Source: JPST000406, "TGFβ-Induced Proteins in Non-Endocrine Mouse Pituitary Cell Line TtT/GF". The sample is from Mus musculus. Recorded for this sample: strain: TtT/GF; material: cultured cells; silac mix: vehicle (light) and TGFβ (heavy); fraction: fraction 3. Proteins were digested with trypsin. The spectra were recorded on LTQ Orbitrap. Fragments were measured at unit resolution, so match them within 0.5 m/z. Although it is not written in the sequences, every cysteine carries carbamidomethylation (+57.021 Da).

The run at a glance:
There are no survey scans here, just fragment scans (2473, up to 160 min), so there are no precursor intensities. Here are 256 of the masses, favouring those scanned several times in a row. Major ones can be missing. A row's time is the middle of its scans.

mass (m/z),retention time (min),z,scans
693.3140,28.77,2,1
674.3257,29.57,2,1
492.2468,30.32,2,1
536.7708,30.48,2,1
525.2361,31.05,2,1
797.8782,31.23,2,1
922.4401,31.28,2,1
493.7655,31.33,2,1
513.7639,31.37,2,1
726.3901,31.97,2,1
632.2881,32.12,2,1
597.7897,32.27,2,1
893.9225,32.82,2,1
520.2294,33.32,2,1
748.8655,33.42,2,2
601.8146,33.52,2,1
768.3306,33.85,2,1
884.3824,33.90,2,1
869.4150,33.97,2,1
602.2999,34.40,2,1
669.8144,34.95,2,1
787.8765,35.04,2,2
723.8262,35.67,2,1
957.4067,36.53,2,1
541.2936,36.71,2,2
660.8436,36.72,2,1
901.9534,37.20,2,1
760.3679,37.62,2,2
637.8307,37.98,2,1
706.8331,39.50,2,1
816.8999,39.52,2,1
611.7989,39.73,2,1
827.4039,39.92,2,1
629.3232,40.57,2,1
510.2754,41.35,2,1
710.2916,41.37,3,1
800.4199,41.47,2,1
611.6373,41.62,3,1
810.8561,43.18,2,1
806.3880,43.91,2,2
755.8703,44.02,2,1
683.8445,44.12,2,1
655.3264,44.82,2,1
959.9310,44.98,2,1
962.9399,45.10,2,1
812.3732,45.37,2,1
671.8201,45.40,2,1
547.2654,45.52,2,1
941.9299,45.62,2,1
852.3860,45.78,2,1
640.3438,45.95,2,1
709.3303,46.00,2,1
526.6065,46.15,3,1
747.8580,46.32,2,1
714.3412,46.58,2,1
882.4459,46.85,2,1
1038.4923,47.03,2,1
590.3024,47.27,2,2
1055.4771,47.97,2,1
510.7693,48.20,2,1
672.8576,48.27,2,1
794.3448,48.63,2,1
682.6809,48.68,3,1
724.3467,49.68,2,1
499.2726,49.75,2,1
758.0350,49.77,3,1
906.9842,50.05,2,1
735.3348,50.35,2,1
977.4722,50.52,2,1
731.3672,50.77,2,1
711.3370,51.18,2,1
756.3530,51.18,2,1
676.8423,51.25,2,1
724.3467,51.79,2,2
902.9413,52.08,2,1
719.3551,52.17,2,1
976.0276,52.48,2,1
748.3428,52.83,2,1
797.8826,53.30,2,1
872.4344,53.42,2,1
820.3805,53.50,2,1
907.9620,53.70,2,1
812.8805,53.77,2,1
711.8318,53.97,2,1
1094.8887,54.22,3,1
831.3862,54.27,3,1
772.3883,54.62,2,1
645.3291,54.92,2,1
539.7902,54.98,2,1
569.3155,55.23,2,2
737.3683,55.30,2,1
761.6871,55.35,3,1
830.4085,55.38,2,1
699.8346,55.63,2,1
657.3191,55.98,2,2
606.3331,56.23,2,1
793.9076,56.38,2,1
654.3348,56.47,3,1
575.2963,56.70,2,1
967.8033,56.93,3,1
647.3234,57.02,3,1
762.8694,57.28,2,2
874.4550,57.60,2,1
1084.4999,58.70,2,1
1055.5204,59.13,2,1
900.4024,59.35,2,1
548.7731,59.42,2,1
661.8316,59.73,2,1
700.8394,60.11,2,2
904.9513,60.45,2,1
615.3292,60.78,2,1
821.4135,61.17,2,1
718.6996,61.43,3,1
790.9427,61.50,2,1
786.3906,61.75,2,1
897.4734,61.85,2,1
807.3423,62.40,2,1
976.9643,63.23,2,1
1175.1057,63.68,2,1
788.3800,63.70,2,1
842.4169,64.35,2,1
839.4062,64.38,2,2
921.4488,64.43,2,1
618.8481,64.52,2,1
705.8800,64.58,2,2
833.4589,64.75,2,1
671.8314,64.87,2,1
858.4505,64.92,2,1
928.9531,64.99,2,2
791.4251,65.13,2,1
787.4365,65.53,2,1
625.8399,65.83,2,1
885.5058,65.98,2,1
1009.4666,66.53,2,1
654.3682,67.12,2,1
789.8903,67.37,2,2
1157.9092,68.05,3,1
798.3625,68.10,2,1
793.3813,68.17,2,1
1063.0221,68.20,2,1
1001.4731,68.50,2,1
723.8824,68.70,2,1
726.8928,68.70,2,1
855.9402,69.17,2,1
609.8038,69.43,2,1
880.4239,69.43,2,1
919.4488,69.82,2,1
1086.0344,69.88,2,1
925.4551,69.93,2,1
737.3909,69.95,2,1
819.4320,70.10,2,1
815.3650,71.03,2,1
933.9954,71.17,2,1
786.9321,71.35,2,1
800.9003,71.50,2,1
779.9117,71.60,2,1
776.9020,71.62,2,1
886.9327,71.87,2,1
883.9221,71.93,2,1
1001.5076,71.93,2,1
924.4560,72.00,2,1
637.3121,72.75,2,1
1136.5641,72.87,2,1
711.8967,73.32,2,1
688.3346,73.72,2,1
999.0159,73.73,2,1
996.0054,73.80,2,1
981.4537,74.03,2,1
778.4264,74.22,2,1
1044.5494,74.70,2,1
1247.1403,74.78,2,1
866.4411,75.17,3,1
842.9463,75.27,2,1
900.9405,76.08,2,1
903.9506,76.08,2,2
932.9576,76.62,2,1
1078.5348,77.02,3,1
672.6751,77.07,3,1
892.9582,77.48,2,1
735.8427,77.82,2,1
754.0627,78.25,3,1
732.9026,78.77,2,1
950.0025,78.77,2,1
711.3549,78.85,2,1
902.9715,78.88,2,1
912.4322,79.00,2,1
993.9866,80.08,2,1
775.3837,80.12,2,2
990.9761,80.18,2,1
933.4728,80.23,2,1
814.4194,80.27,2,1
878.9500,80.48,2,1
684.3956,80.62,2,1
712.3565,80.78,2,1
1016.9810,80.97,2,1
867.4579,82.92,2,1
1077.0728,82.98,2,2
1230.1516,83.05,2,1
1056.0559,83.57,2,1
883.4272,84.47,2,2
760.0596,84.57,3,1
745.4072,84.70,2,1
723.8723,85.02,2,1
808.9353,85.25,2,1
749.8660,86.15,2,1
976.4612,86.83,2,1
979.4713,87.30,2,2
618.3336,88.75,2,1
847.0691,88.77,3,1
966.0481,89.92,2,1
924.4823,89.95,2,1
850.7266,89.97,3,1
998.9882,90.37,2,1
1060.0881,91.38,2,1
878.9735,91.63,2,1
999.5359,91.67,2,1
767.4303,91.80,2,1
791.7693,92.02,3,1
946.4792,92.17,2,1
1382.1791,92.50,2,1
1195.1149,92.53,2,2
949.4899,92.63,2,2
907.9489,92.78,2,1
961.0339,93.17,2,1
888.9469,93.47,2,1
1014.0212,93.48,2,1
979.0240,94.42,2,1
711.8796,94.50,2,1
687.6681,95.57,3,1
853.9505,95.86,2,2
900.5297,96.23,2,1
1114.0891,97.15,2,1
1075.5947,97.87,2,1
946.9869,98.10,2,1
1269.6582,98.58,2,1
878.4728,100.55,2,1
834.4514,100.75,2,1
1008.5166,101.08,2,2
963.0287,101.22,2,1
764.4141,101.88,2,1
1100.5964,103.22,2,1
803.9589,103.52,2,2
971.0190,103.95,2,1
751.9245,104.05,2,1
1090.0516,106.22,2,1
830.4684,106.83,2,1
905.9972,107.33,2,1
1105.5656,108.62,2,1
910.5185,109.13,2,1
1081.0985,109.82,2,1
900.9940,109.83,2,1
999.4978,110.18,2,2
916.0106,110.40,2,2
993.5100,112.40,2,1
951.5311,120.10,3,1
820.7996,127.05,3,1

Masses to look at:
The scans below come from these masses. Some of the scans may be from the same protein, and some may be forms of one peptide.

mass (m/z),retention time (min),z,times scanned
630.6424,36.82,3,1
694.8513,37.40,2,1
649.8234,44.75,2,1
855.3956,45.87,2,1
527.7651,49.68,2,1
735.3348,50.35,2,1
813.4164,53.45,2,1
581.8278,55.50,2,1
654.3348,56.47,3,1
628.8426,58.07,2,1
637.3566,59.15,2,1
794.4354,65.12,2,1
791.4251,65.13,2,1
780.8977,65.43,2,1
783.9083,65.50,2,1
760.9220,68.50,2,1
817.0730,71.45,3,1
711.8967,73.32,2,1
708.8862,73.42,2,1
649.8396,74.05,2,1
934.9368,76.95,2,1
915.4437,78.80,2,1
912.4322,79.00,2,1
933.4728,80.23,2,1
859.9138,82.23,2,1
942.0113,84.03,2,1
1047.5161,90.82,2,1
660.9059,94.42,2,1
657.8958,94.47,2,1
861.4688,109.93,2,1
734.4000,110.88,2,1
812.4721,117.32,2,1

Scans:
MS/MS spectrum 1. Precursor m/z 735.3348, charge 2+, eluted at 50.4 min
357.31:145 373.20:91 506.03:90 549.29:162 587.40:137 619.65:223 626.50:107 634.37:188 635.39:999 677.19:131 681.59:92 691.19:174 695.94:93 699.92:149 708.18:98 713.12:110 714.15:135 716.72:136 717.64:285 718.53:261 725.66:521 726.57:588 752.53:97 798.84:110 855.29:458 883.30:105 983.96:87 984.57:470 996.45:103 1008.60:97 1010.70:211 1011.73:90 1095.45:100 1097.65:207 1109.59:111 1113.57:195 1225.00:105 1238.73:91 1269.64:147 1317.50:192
Assignments: 357.31: y3; 587.40: y5; 855.29: y7; 984.57: y8; 1097.65: y9; 549.29: y9²⁺; 1269.64: y11; 635.39: y11²⁺; 699.92: y12²⁺; 373.20: b4; 752.53: b7; 1113.57: b10; 1317.50: b12; 626.50: y11-H2O²⁺; 1095.45: b10-H2O; 726.57: precursor-H2O²⁺
First choice: AEGDIEHMTEGFK(+6)
Conf.: 0.99
From: Ataxin-10 (Atxn10, P28658)

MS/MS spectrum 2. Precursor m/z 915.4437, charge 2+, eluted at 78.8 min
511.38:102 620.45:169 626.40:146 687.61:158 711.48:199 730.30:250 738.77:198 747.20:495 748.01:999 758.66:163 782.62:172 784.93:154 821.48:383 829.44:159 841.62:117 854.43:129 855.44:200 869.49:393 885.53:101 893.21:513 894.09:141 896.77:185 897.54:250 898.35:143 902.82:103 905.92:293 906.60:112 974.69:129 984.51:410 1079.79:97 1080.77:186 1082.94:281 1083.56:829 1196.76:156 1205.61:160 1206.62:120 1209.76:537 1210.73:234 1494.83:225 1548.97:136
Assignments: 511.38: y4; 711.48: y6; 782.62: y7; 869.49: y8; 984.51: y9; 1083.56: y10; 1196.76: y11; 1494.83: y14; 748.01: y14²⁺; 821.48: y15²⁺; 730.30: b7-NH3; 829.44: b8-NH3; 906.60: precursor-H2O²⁺
First choice: MGFPSNIVDSAAENMIK(+6)
Conf.: 0.99
From: Succinate--CoA ligase [ADP-forming] subunit beta, mitochondrial (Sucla2, Q9Z2I9)

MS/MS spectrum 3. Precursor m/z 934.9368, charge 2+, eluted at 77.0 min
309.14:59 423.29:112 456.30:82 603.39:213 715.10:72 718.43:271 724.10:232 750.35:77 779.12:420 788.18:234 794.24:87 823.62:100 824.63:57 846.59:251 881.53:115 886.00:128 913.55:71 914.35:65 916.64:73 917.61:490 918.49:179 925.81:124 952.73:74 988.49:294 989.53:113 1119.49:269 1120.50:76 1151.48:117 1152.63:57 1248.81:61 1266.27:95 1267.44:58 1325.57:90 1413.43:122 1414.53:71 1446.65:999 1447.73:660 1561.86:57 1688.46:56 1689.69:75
Assignments: 309.14: y2; 456.30: y3; 603.39: y4; 718.43: y5; 846.59: y6; 917.61: y7; 988.49: y8; 1119.49: y9; 1446.65: y12; 724.10: y12²⁺; 788.18: y13²⁺; 423.29: b3; 750.35: b6; 881.53: b7; 1151.48: b10; 1266.27: b11; 1413.43: b12; 715.10: y12-H2O²⁺; 779.12: y13-H2O²⁺; 925.81: precursor-H2O²⁺; 918.49: y7 isotope; 989.53: y8 isotope; 1120.50: y9 isotope; 1152.63: b10 isotope; 1267.44: b11 isotope; 1414.53: b12 isotope; 1447.73: y12 isotope
First choice: FFQPTEMAAQDFFQR(+6)
Conf.: 0.99
From: AP-2 complex subunit alpha-1 (Ap2a1, P17426)

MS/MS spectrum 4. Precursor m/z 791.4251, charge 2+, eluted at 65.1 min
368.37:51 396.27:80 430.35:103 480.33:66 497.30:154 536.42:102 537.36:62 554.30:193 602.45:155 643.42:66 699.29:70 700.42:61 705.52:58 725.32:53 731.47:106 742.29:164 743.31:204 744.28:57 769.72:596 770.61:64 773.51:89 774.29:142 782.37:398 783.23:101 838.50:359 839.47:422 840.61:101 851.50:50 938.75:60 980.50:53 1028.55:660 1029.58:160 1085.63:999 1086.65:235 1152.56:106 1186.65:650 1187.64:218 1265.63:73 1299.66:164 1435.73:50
Assignments: 430.35: y4; 602.45: y6; 731.47: y7; 1028.55: y10; 1085.63: y11; 1186.65: y12; 1299.66: y13; 396.27: b4; 497.30: b5; 554.30: b6; 851.50: b9; 980.50: b10; 1152.56: b12; 1265.63: b13; 1435.73: b15; 705.52: y14-H2O²⁺; 480.33: b5-NH3; 536.42: b6-H2O; 368.37: a4; 782.37: precursor-H2O²⁺; 1029.58: y10 isotope; 1086.65: y11 isotope; 1187.64: y12 isotope
First choice: GPQITGPSLEGDLGLK
Conf.: 0.99
From: AHNAK nucleoprotein (Ahnak, E9Q616)

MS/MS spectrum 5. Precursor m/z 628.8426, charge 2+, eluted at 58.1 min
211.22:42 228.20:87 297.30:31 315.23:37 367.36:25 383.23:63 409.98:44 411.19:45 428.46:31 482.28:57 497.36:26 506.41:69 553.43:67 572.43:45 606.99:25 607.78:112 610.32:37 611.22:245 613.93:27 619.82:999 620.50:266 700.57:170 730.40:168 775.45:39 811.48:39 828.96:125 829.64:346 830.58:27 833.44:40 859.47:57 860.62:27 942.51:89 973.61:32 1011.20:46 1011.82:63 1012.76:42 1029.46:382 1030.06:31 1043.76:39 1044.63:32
Assignments: 367.36: y3; 482.28: y4; 553.43: y5; 700.57: y6; 829.64: y7; 942.51: y8; 1029.46: y9; 572.43: y10²⁺; 228.20: b2; 315.23: b3; 428.46: b4; 775.45: b7; 811.48: y7-H2O; 211.22: b2-NH3; 297.30: b3-H2O; 411.19: b4-NH3; 973.61: b9-H2O; 619.82: precursor-H2O²⁺; 830.58: y7 isotope
First choice: LNSIEFADTIK(+6)
Conf.: 0.99
From: Transferrin receptor protein 1 (Tfrc, Q62351)

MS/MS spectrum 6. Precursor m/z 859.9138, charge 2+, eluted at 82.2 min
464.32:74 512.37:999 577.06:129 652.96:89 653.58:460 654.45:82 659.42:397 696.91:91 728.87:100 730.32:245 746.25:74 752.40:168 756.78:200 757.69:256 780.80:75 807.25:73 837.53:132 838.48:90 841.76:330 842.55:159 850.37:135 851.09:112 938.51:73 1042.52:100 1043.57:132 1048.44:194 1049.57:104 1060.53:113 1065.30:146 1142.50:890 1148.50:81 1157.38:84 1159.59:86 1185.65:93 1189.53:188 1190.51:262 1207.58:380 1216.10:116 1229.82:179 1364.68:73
Assignments: 512.37: y4; 659.42: y5; 730.32: y6; 1142.50: y9; 1229.82: y10; 728.87: y12²⁺; 577.06: b5; 1060.53: b9; 1207.58: b10; 1042.52: b9-H2O; 1043.57: b9-NH3; 1189.53: b10-H2O; 1190.51: b10-NH3; 851.09: precursor-H2O²⁺
First choice: FDLNSPWEAFPAYR(+6)
Conf.: 0.90
From: NADH dehydrogenase [ubiquinone] iron-sulfur protein 3, mitochondrial (Ndufs3, Q9DCT2)

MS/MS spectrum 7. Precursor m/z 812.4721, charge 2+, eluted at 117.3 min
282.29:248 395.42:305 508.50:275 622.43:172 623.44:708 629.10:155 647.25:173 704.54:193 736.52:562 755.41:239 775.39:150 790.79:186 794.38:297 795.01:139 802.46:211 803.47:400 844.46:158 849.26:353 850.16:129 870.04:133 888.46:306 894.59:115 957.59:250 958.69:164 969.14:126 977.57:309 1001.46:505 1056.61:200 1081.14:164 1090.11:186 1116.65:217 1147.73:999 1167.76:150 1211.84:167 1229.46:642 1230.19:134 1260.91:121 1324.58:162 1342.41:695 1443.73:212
Assignments: 282.29: y2; 395.42: y3; 508.50: y4; 623.44: y5; 736.52: y6; 849.26: y7; 977.57: y8; 1147.73: y10; 1260.91: y11; 704.54: y12²⁺; 647.25: b6; 775.39: b7; 888.46: b8; 1001.46: b9; 1116.65: b10; 1229.46: b11; 1443.73: b13; 1211.84: b11-H2O; 803.47: precursor-H2O²⁺; 850.16: y7 isotope
First choice: SEFIGLQLLDILTR(+6)
Conf.: 0.99
From: Inverted formin-2 (Inf2, Q0GNC1)

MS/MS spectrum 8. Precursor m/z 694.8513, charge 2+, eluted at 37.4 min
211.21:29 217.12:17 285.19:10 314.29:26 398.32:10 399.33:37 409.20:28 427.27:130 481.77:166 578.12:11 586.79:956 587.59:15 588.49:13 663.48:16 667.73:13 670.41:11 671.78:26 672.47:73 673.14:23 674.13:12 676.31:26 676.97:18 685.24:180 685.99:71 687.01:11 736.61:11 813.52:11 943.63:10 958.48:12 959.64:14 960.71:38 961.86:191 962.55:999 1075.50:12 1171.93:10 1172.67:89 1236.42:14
Assignments: 962.55: y9; 481.77: y9²⁺; 1172.67: y11; 586.79: y11²⁺; 217.12: b2; 314.29: b3; 427.27: b4; 409.20: b4-H2O; 399.33: a4; 685.99: precursor-H2O²⁺
First choice: SEPIPESNEGPVK(+6)
Conf.: 0.90
From: Protein disulfide-isomerase A3 (Pdia3, P27773)

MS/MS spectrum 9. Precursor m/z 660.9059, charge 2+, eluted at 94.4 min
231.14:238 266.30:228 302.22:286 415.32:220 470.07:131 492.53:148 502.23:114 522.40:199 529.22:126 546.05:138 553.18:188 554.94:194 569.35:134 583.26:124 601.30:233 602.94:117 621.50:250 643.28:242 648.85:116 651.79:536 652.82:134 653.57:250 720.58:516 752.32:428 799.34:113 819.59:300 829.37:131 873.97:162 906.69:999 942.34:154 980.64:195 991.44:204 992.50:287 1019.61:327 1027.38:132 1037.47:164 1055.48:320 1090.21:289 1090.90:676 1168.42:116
Assignments: 266.30: y2; 492.53: y4; 621.50: y5; 720.58: y6; 819.59: y7; 906.69: y8; 1019.61: y9; 1090.90: y10; 546.05: y10²⁺; 231.14: b2; 302.22: b3; 415.32: b4; 502.23: b5; 601.30: b6; 829.37: b8; 1055.48: b10; 651.79: precursor-H2O²⁺
First choice: TEALSVVELLLK(+6)
Conf.: 0.99
From: Proteasome adapter and scaffold protein ECM29 (Ecpas, Q6PDI5)

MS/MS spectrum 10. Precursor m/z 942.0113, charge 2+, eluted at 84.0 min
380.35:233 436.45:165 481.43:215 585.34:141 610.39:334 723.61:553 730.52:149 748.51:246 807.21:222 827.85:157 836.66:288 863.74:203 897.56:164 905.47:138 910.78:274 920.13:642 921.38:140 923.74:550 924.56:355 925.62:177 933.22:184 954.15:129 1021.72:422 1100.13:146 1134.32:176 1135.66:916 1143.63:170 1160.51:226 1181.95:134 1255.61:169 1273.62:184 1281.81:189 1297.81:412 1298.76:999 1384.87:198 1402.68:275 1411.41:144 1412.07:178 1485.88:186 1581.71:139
Assignments: 380.35: y4; 481.43: y5; 610.39: y6; 723.61: y7; 836.66: y8; 1021.72: y10; 1135.66: y11; 1298.76: y12; 1412.07: y13; 585.34: b6; 748.51: b7; 1160.51: b11; 1273.62: b12; 1402.68: b13; 1281.81: y12-NH3; 730.52: b7-H2O; 1143.63: b11-NH3; 1255.61: b12-H2O; 1384.87: b13-H2O; 1485.88: b14-H2O; 933.22: precursor-H2O²⁺
First choice: VGLSDLYNGQILETIGGK(+6)
Conf.: 0.99
From: Periostin (Postn, Q62009)

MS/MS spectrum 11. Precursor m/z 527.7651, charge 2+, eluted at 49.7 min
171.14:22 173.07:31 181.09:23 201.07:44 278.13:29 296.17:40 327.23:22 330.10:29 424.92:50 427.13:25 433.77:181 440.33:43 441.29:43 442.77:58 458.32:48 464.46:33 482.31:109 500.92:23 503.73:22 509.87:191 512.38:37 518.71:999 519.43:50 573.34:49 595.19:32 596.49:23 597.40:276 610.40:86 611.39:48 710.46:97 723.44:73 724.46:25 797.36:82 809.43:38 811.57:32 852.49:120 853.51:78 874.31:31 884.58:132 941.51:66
Assignments: 181.09: y1; 296.17: y2; 482.31: y3; 597.40: y4; 710.46: y5; 797.36: y6; 884.58: y7; 442.77: y7²⁺; 941.51: y8; 171.14: b2; 458.32: b5; 573.34: b6; 874.31: b8; 278.13: y2-H2O; 433.77: y7-H2O²⁺; 327.23: b4-H2O; 440.33: b5-H2O; 518.71: precursor-H2O²⁺
First choice: LGSSLDWDR(+6)
Conf.: 0.99
From: Valine--tRNA ligase (Vars1, Q9Z1Q9)

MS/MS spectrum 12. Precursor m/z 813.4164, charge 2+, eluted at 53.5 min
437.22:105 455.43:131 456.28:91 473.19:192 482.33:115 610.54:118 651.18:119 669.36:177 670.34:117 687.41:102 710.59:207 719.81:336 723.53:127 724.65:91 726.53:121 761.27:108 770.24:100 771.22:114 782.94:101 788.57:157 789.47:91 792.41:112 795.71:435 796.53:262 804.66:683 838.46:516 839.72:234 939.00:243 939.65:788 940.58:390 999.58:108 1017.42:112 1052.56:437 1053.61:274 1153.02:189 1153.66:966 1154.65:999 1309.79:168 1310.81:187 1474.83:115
Assignments: 482.33: y4; 610.54: y5; 723.53: y6; 838.46: y7; 939.65: y8; 1052.56: y9; 1153.66: y10; 1309.79: y12; 719.81: y13²⁺; 473.19: b5; 687.41: b7; 788.57: b8; 710.59: y13-H2O²⁺; 455.43: b5-H2O; 669.36: b7-H2O; 999.58: b10-NH3; 804.66: precursor-H2O²⁺; 789.47: b8 isotope; 940.58: y8 isotope; 1053.61: y9 isotope
First choice: STQGVTLTDLQEAEK(+6)
Conf.: 0.99
From: Protein phosphatase 1 regulatory subunit 12A (Ppp1r12a, Q9DBR7) (or a close relative)

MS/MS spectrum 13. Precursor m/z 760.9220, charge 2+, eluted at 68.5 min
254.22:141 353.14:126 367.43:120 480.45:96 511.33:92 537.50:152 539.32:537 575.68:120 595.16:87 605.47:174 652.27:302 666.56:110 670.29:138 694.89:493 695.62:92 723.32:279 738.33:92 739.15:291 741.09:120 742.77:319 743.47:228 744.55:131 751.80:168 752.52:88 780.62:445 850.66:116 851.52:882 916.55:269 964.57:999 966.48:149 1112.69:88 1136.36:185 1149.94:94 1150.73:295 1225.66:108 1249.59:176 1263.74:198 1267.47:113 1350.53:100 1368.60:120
Assignments: 254.22: y2; 367.43: y3; 480.45: y4; 537.50: y5; 666.56: y6; 780.62: y7; 851.52: y8; 964.57: y9; 1150.73: y10; 1263.74: y11; 670.29: b5; 1267.47: b11; 1368.60: b12; 353.14: b3-H2O; 539.32: b4-H2O; 652.27: b5-H2O; 723.32: b6-H2O; 966.48: b8-H2O; 1249.59: b11-H2O; 751.80: precursor-H2O²⁺
First choice: EQLWLANEGLITK(+6)
Conf.: 0.99
From: Ras GTPase-activating-like protein IQGAP1 (Iqgap1, Q9JKF1)

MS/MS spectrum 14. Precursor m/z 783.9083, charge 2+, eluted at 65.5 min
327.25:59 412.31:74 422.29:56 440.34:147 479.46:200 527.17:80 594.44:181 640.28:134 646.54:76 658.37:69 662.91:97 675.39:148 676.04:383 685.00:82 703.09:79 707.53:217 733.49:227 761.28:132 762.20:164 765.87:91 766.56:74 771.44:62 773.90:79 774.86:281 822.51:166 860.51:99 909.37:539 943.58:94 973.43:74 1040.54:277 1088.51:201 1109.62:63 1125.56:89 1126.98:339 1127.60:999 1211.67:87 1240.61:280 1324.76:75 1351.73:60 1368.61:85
Assignments: 479.46: y4; 594.44: y5; 707.53: y6; 822.51: y7; 909.37: y8; 1040.54: y9; 1127.60: y10; 1240.61: y11; 1368.61: y12; 685.00: y12²⁺; 733.49: y13²⁺; 327.25: b3; 440.34: b4; 527.17: b5; 658.37: b6; 860.51: b8; 973.43: b9; 1088.51: b10; 1109.62: y10-H2O; 1351.73: y12-NH3; 676.04: y12-H2O²⁺; 422.29: b4-H2O; 640.28: b6-H2O; 412.31: a4; 774.86: precursor-H2O²⁺
First choice: TPQISMSDIDLNVK(+6)
Conf.: 0.99
From: AHNAK nucleoprotein (Ahnak, E9Q616)

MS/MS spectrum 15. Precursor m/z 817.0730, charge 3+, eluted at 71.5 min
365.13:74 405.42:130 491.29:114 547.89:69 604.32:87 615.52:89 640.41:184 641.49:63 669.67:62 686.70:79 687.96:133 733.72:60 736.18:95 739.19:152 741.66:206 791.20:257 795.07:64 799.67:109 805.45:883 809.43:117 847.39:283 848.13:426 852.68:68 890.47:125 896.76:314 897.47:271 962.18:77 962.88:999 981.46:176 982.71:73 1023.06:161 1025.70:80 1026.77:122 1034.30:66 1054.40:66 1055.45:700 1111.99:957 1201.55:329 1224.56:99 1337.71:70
Assignments: 365.13: y3; 615.52: y5; 809.43: y7; 405.42: y7²⁺; 981.46: y9; 491.29: y9²⁺; 547.89: y10²⁺; 604.32: y11²⁺; 733.72: y13²⁺; 791.20: y14²⁺; 847.39: y15²⁺; 896.76: y16²⁺; 962.88: y17²⁺; 1026.77: y18²⁺; 1055.45: y19²⁺; 1111.99: y20²⁺; 741.66: y20³⁺; 640.41: b6-NH3; 852.68: b8-NH3; 1224.56: b11-H2O; 1337.71: b12-H2O; 1034.30: b19-H2O²⁺; 641.49: b6-NH3 isotope
First choice: QVLGQMVIDEELLGDGHSYSPR(+6)
Conf.: 0.99
From: Proteasome subunit beta type-4 (Psmb4, P99026)

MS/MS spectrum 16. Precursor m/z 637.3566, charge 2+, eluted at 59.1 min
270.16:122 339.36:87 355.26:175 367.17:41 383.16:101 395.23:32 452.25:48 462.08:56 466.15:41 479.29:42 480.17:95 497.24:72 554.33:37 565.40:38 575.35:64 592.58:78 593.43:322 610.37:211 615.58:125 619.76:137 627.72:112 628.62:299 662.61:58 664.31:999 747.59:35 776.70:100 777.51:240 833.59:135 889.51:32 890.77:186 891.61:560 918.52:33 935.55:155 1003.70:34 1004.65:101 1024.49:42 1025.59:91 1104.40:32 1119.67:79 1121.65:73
Assignments: 339.36: y3; 664.31: y6; 777.51: y7; 891.61: y8; 1004.65: y9; 1119.67: y10; 270.16: b3; 383.16: b4; 497.24: b5; 610.37: b6; 935.55: b9; 1121.65: b11; 479.29: b5-H2O; 480.17: b5-NH3; 593.43: b6-NH3; 918.52: b9-NH3; 355.26: a4; 628.62: precursor-H2O²⁺
First choice: GPDINLPEVSVK(+6)
Conf.: 0.99
From: AHNAK nucleoprotein (Ahnak, E9Q616)

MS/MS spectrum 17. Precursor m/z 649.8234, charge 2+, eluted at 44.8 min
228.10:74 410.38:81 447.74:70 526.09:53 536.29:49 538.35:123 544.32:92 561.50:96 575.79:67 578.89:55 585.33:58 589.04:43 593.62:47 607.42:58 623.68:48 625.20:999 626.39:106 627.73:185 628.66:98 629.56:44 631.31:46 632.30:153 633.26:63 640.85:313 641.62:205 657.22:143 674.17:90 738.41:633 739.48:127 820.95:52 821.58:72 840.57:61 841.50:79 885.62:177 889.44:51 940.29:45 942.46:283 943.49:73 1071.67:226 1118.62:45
Assignments: 410.38: y3; 538.35: y4; 625.20: y5; 738.41: y6; 885.62: y7; 942.46: y8; 1071.67: y9; 536.29: y9²⁺; 593.62: y10²⁺; 228.10: b2; 561.50: b5; 674.17: b6; 889.44: b8; 1118.62: b10; 607.42: y5-H2O; 544.32: b5-NH3; 657.22: b6-NH3; 640.85: precursor-H2O²⁺; 626.39: y5 isotope; 739.48: y6 isotope; 943.49: y8 isotope
First choice: LNEGFISQNDR(+6)
Conf.: 0.99
From: Inositol 1,4,5-trisphosphate-gated calcium channel ITPR3 (Itpr3, P70227)

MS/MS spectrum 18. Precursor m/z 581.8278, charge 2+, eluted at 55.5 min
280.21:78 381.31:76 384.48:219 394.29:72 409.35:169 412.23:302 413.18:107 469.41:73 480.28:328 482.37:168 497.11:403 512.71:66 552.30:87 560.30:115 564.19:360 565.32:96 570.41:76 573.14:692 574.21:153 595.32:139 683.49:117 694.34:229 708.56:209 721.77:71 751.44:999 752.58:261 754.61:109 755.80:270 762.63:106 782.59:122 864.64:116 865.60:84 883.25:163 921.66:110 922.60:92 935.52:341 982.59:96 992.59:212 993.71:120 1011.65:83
Assignments: 280.21: y2; 409.35: y3; 480.28: y4; 694.34: y6; 751.44: y7; 864.64: y8; 921.66: y9; 992.59: y10; 497.11: y10²⁺; 412.23: b5; 469.41: b6; 683.49: b8; 754.61: b9; 982.59: b11; 394.29: b5-H2O; 573.14: precursor-H2O²⁺; 413.18: b5 isotope; 752.58: y7 isotope; 993.71: y10 isotope
First choice: GIAGLGDVAEVR(+6)
Conf.: 0.99
From: Glycogen phosphorylase, brain form (Pygb, Q8CI94)

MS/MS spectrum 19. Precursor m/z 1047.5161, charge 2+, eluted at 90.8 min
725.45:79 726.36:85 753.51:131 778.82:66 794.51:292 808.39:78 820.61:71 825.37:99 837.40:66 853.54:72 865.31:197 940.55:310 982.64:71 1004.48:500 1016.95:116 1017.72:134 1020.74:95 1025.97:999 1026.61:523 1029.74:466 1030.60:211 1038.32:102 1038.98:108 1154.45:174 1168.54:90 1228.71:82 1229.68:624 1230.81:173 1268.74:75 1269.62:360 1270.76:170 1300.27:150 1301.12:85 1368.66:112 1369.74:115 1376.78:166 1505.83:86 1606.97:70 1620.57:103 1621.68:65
Assignments: 794.51: y7; 1004.48: y9; 1229.68: y11; 1376.78: y12; 1505.83: y13; 753.51: y13²⁺; 865.31: b6; 837.40: a6; 1369.74: a11; 1038.32: precursor-H2O²⁺; 1230.81: y11 isotope
First choice: FMYFEFPQPLPVCGDIK(+6)
Conf.: 0.55
From: Phosphatidylinositol 3,4,5-trisphosphate 3-phosphatase and dual-specificity protein phosphatase PTEN (Pten, O08586), if the peptide is right

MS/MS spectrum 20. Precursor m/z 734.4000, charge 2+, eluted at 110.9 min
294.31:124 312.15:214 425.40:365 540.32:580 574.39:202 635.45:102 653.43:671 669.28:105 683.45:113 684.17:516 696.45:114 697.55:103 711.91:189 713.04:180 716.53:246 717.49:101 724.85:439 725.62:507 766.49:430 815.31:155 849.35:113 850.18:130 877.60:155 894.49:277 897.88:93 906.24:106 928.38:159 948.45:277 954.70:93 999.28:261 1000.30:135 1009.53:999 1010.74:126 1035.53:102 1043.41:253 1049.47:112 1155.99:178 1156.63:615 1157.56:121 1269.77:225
Assignments: 294.31: y2; 425.40: y3; 540.32: y4; 653.43: y5; 766.49: y6; 894.49: y7; 1009.53: y8; 1156.63: y9; 1269.77: y10; 684.17: y11²⁺; 312.15: b3; 574.39: b5; 815.31: b7; 928.38: b8; 1043.41: b9; 877.60: y7-NH3; 635.45: y10²⁺ or y5-H2O; 725.62: precursor-H2O²⁺
First choice: TPLFDQIIDMLR(+6)
Conf.: 0.99
From: Delta-1-pyrroline-5-carboxylate synthase (Aldh18a1, Q9Z110)

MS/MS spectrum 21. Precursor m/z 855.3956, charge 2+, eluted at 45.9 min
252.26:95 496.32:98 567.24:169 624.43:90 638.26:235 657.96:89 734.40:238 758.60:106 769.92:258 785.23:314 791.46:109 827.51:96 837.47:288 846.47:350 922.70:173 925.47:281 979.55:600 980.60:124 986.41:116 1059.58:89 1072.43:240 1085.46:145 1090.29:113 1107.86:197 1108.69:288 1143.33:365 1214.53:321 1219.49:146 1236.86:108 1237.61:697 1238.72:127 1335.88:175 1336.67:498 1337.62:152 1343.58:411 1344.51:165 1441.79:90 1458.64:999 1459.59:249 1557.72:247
Assignments: 1072.43: y10; 1458.64: y13; 252.26: b3; 638.26: b6; 979.55: b9; 1441.79: y13-NH3; 980.60: b9 isotope; 1459.59: y13 isotope
First choice: GPPEQEPEDGALDVTR
Conf.: 0.90
From: Inositol 1,4,5-triphosphate receptor associated 2 (Irag2, Q60664)

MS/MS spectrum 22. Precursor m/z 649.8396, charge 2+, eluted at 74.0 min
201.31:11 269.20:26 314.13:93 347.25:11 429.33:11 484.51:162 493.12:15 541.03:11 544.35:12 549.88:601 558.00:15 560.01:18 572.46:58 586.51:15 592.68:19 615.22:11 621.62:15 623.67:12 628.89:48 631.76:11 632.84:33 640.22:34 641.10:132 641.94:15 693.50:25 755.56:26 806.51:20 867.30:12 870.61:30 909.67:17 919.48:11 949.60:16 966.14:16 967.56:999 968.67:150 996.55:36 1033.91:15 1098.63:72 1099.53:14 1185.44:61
Assignments: 755.56: y6; 870.61: y7; 967.56: y8; 484.51: y8²⁺; 1098.63: y9; 549.88: y9²⁺; 1185.44: y10; 806.51: b7; 314.13: b3-H2O; 641.10: precursor-H2O²⁺; 968.67: y8 isotope; 1099.53: y9 isotope
First choice: ISMPDFDLNLK(+6)
Conf.: 0.99
From: AHNAK nucleoprotein (Ahnak, E9Q616)

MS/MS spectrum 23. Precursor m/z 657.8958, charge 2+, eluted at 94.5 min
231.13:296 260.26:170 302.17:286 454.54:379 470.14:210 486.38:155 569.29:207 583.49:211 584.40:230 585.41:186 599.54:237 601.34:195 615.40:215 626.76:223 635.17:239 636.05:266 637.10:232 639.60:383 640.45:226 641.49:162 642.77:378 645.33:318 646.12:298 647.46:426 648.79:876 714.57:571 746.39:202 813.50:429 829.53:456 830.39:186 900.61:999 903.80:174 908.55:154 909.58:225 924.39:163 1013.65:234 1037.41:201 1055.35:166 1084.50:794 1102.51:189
Relative to scan 9, this peptide measures about 6.02 Da lighter. The peaks in common include scan 9's b2, b3, b6 and b8. Shifted by that mass: that scan's y2 to 260.26, y4 to 486.38, y5 to 615.40, y6 to 714.57, y7 to 813.50.
Assignments: 260.26: y2; 486.38: y4; 615.40: y5; 714.57: y6; 813.50: y7; 900.61: y8; 1013.65: y9; 231.13: b2; 302.17: b3; 601.34: b6; 829.53: b8; 648.79: precursor-H2O²⁺; 830.39: b8 isotope
First choice: TEALSVVELLLK
Conf.: 0.99
From: Proteasome adapter and scaffold protein ECM29 (Ecpas, Q6PDI5)

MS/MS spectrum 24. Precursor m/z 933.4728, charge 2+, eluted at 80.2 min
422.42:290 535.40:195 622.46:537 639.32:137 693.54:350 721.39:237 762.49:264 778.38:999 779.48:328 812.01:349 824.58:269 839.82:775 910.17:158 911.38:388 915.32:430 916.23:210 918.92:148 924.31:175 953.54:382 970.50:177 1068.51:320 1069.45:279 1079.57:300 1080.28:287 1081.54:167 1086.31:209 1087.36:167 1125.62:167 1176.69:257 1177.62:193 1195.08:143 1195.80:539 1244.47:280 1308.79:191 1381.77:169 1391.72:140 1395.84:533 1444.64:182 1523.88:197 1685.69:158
Assignments: 422.42: y3; 535.40: y4; 622.46: y5; 693.54: y6; 824.58: y7; 953.54: y8; 1081.54: y9; 1195.80: y10; 1308.79: y11; 1395.84: y12; 1523.88: y13; 762.49: y13²⁺; 812.01: y14²⁺; 1444.64: b13
First choice: NEVQSLNQEMASLLQR(+6)
Conf.: 0.99
From: Golgin subfamily A member 5 (Golga5, Q9QYE6)

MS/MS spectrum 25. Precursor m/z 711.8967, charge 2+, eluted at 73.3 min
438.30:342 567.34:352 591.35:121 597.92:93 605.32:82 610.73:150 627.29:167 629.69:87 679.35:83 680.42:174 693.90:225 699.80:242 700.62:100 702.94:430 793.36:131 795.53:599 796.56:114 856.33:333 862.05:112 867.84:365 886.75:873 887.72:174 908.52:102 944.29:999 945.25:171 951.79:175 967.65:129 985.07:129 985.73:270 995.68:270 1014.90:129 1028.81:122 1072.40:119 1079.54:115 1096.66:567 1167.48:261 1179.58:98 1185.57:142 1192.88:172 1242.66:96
Assignments: 438.30: y4; 567.34: y5; 680.42: y6; 793.36: y7; 908.52: y8; 995.68: y9; 1096.66: y10; 605.32: y11²⁺; 856.33: b9; 985.73: b10; 1072.40: b11; 1185.57: b12; 1242.66: b13; 1079.54: y10-NH3; 967.65: b10-H2O; 702.94: precursor-H2O²⁺
First choice: AAAITSDLLESLGR(+6)
Conf.: 0.99
From: Periostin (Postn, Q62009)

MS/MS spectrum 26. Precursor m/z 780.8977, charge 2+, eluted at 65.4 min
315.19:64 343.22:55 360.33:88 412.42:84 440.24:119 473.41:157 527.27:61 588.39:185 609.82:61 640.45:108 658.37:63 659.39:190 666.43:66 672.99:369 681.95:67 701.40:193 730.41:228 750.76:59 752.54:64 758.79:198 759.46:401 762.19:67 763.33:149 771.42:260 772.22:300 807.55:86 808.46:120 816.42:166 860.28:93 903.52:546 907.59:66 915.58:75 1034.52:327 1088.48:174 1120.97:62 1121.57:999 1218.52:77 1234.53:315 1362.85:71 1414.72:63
Compared with scan 14, the neutral mass is about 6.02 Da lighter. The peaks in common include scan 14's b4, b5, b6, b8 and b10. Shifted by that mass: scan 14's y4 to 473.41, y5 to 588.39, y6 to 701.40, y7 to 816.42, y8 to 903.52.
Assignments: 360.33: y3; 473.41: y4; 588.39: y5; 701.40: y6; 816.42: y7; 903.52: y8; 1034.52: y9; 1121.57: y10; 1234.53: y11; 1362.85: y12; 681.95: y12²⁺; 730.41: y13²⁺; 440.24: b4; 527.27: b5; 658.37: b6; 860.28: b8; 1088.48: b10; 1414.72: b13; 343.22: y3-NH3; 672.99: y12-H2O²⁺; 640.45: b6-H2O; 772.22: precursor-H2O²⁺
First choice: TPQISMSDIDLNVK
Conf.: 0.99
From: AHNAK nucleoprotein (Ahnak, E9Q616)

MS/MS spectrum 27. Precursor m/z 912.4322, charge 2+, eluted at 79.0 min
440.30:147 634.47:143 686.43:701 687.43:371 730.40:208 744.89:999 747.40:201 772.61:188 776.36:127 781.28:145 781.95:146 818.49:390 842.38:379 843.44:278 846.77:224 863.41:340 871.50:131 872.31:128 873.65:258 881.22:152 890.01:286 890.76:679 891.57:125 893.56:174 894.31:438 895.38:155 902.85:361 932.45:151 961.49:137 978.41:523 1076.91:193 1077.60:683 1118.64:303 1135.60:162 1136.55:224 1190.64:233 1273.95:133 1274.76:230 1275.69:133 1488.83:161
Compared with scan 2, the neutral mass is about 6.02 Da lighter. Moved by the same mass: that scan's y7 to 776.36, y8 to 863.41, y9 to 978.41, y10 to 1077.60, y14 to 1488.83.
Assignments: 776.36: y7; 863.41: y8; 978.41: y9; 1077.60: y10; 1488.83: y14; 744.89: y14²⁺; 818.49: y15²⁺; 747.40: b7; 961.49: b9; 730.40: b7-NH3; 634.47: y5 or b6; 1190.64: y11 or b12
First choice: MGFPSNIVDSAAENMIK
Conf.: 0.99
From: Succinate--CoA ligase [ADP-forming] subunit beta, mitochondrial (Sucla2, Q9Z2I9)

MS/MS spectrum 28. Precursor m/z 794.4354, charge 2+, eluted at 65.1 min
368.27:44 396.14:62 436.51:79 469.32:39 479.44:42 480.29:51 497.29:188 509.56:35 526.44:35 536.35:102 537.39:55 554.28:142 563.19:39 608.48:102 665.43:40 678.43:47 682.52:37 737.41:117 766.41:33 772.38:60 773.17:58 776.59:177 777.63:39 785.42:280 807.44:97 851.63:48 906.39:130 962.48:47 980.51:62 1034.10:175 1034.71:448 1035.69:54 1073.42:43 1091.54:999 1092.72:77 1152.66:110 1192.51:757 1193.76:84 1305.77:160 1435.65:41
Compared with scan 4, this peptide measures about 6.02 Da heavier. Shared peaks include that scan's b4, b5, b6, b9, b10, b12 and b15. Moved by the same mass: scan 4's y4 to 436.51, y6 to 608.48, y7 to 737.41, y10 to 1034.71, y11 to 1091.54.
Assignments: 436.51: y4; 608.48: y6; 737.41: y7; 1034.71: y10; 1091.54: y11; 1192.51: y12; 1305.77: y13; 396.14: b4; 497.29: b5; 554.28: b6; 851.63: b9; 980.51: b10; 1152.66: b12; 1435.65: b15; 479.44: b5-H2O; 480.29: b5-NH3; 536.35: b6-H2O; 962.48: b10-H2O; 368.27: a4; 526.44: a6; 785.42: precursor-H2O²⁺; 1035.69: y10 isotope; 1092.72: y11 isotope
First choice: GPQITGPSLEGDLGLK(+6)
Conf.: 0.99
From: AHNAK nucleoprotein (Ahnak, E9Q616)

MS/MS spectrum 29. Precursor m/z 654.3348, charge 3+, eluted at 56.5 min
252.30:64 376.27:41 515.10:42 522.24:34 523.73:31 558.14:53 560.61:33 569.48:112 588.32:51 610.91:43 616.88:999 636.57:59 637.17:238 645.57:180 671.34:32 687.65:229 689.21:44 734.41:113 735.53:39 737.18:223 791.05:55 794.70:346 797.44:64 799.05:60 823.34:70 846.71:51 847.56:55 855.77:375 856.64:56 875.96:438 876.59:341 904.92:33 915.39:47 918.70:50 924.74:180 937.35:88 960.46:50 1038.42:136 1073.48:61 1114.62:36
Assignments: 252.30: y2; 734.41: y6; 847.56: y7; 918.70: y8; 637.17: y11²⁺; 687.65: y12²⁺; 737.18: y13²⁺; 794.70: y14²⁺; 875.96: y15²⁺; 924.74: y16²⁺; 616.88: y16³⁺; 522.24: b9²⁺; 1114.62: b10; 558.14: b10²⁺; 791.05: b14²⁺; 855.77: b15²⁺; 904.92: b16²⁺; 671.34: b6-H2O; 735.53: y6 isotope
First choice: LPYDVTPEQALSHEEVK(+6)
Conf.: 0.99
From: Ras GTPase-activating-like protein IQGAP1 (Iqgap1, Q9JKF1)

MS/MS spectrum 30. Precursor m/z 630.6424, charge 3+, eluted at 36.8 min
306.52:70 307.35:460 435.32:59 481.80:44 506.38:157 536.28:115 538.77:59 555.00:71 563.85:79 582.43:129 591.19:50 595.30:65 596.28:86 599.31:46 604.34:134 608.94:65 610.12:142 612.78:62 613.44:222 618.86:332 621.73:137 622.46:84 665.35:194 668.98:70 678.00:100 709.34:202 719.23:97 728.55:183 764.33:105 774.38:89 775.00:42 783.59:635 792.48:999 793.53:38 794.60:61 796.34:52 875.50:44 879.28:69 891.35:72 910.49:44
Assignments: 307.35: y3; 435.32: y4; 536.28: y5; 665.35: y6; 764.33: y7; 591.19: y11²⁺; 596.28: b5; 709.34: b6; 796.34: b7; 910.49: b8; 506.38: b9²⁺; 563.85: b10²⁺; 613.44: b11²⁺; 678.00: b12²⁺; 728.55: b13²⁺; 792.48: b14²⁺; 481.80: y9-H2O²⁺; 538.77: y10-H2O²⁺; 582.43: y11-H2O²⁺; 604.34: b11-H2O²⁺; 719.23: b13-H2O²⁺; 783.59: b14-H2O²⁺
First choice: HEVTEISNTDVETQPGK(+6)
Conf.: 0.99
From: AHNAK nucleoprotein (Ahnak, E9Q616)

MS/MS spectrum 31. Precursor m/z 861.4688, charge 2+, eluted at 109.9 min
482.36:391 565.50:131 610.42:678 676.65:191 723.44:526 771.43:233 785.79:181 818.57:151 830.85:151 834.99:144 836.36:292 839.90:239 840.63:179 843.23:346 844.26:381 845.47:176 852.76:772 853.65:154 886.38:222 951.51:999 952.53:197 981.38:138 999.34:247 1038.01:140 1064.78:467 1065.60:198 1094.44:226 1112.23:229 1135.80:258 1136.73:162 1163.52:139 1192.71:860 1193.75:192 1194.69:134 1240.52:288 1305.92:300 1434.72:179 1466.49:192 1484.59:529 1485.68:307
Assignments: 482.36: y4; 610.42: y5; 723.44: y6; 836.36: y7; 951.51: y8; 1064.78: y9; 1135.80: y10; 1192.71: y11; 1305.92: y12; 1434.72: y13; 771.43: b7; 886.38: b8; 999.34: b9; 1240.52: b11; 1484.59: b13; 981.38: b9-H2O; 852.76: precursor-H2O²⁺; 952.53: y8 isotope; 1065.60: y9 isotope; 1136.73: y10 isotope; 1193.75: y11 isotope; 1485.68: b13 isotope
First choice: WTELGALDILQMLGR(+6)
Conf.: 0.99
From: U5 small nuclear ribonucleoprotein 200 kDa helicase (Snrnp200, Q6P4T2)

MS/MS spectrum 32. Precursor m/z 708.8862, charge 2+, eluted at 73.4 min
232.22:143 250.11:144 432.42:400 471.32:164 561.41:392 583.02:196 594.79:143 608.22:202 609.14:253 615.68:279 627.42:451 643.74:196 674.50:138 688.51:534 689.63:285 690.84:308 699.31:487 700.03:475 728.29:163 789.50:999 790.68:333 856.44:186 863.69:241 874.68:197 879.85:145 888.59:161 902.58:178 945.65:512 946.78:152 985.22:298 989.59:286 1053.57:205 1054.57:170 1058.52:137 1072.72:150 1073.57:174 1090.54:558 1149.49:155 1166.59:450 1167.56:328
Compared with scan 25, this peptide measures about 6.02 Da lighter. The peaks in common include that scan's b9. Shifted by that mass: scan 25's y4 to 432.42, y5 to 561.41, y6 to 674.50, y8 to 902.58, y9 to 989.59.
Assignments: 232.22: y2; 432.42: y4; 561.41: y5; 674.50: y6; 902.58: y8; 989.59: y9; 1090.54: y10; 856.44: b9; 1073.57: y10-NH3; 1072.72: b11 or y10-H2O; 700.03: precursor-H2O²⁺
First choice: AAAITSDLLESLGR
Conf.: 0.98
From: Periostin (Postn, Q62009)

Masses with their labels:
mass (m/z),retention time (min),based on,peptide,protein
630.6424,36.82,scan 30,HEVTEISNTDVETQPGK(+6),Ahnak
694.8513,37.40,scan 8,SEPIPESNEGPVK(+6),Pdia3
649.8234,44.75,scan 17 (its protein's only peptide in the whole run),LNEGFISQNDR(+6),Itpr3 (rests on one peptide)
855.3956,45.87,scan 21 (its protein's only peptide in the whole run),GPPEQEPEDGALDVTR,Irag2 (rests on one peptide)
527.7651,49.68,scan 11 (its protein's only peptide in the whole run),LGSSLDWDR(+6),Vars1 (rests on one peptide)
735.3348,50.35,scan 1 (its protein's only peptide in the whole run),AEGDIEHMTEGFK(+6),Atxn10 (rests on one peptide)
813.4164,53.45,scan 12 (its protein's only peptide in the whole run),STQGVTLTDLQEAEK(+6),Ppp1r12a (or a close relative) (rests on one peptide)
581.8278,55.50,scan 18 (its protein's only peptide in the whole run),GIAGLGDVAEVR(+6),Pygb (rests on one peptide)
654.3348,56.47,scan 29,LPYDVTPEQALSHEEVK(+6),Iqgap1
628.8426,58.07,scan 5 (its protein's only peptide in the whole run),LNSIEFADTIK(+6),Tfrc (rests on one peptide)
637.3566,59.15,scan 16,GPDINLPEVSVK(+6),Ahnak
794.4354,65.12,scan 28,GPQITGPSLEGDLGLK(+6),Ahnak
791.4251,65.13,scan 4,GPQITGPSLEGDLGLK,Ahnak
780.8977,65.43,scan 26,TPQISMSDIDLNVK,Ahnak
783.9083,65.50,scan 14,TPQISMSDIDLNVK(+6),Ahnak
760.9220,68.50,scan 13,EQLWLANEGLITK(+6),Iqgap1
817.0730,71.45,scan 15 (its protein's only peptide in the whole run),QVLGQMVIDEELLGDGHSYSPR(+6),Psmb4 (rests on one peptide)
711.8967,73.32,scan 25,AAAITSDLLESLGR(+6),Postn
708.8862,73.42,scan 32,AAAITSDLLESLGR,Postn
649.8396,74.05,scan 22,ISMPDFDLNLK(+6),Ahnak
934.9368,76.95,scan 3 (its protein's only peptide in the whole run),FFQPTEMAAQDFFQR(+6),Ap2a1 (rests on one peptide)
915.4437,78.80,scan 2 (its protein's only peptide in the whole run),MGFPSNIVDSAAENMIK(+6),Sucla2 (rests on one peptide)
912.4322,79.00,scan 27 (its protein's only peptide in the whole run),MGFPSNIVDSAAENMIK,Sucla2 (rests on one peptide)
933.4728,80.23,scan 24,NEVQSLNQEMASLLQR(+6),Golga5
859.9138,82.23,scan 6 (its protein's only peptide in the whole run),FDLNSPWEAFPAYR(+6),Ndufs3 (rests on one peptide)
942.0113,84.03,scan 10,VGLSDLYNGQILETIGGK(+6),Postn
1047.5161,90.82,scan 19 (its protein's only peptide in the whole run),FMYFEFPQPLPVCGDIK(+6) (uncertain),"Pten, if the peptide is right (rests on one peptide)"
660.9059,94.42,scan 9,TEALSVVELLLK(+6),Ecpas
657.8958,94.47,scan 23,TEALSVVELLLK,Ecpas
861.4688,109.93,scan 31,WTELGALDILQMLGR(+6),Snrnp200
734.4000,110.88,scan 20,TPLFDQIIDMLR(+6),Aldh18a1
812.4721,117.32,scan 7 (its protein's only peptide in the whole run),SEFIGLQLLDILTR(+6),Inf2 (rests on one peptide)

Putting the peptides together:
- Scans 4, 14, 16, 22, 26, 28 and 30: 5 peptides of AHNAK nucleoprotein (Ahnak, E9Q616). These scans cover residues 188-204, 378-393, 683-694, 4237-4247 and 4294-4307 of its 5656 residues.
- Scans 10, 25 and 32: 2 peptides of Periostin (Postn, Q62009). These scans cover residues 254-267 and 440-457 of its 838 residues.
- Scans 13 and 29: 2 peptides of Ras GTPase-activating-like protein IQGAP1 (Iqgap1, Q9JKF1). These scans cover residues 739-751 and 1112-1128 of its 1657 residues.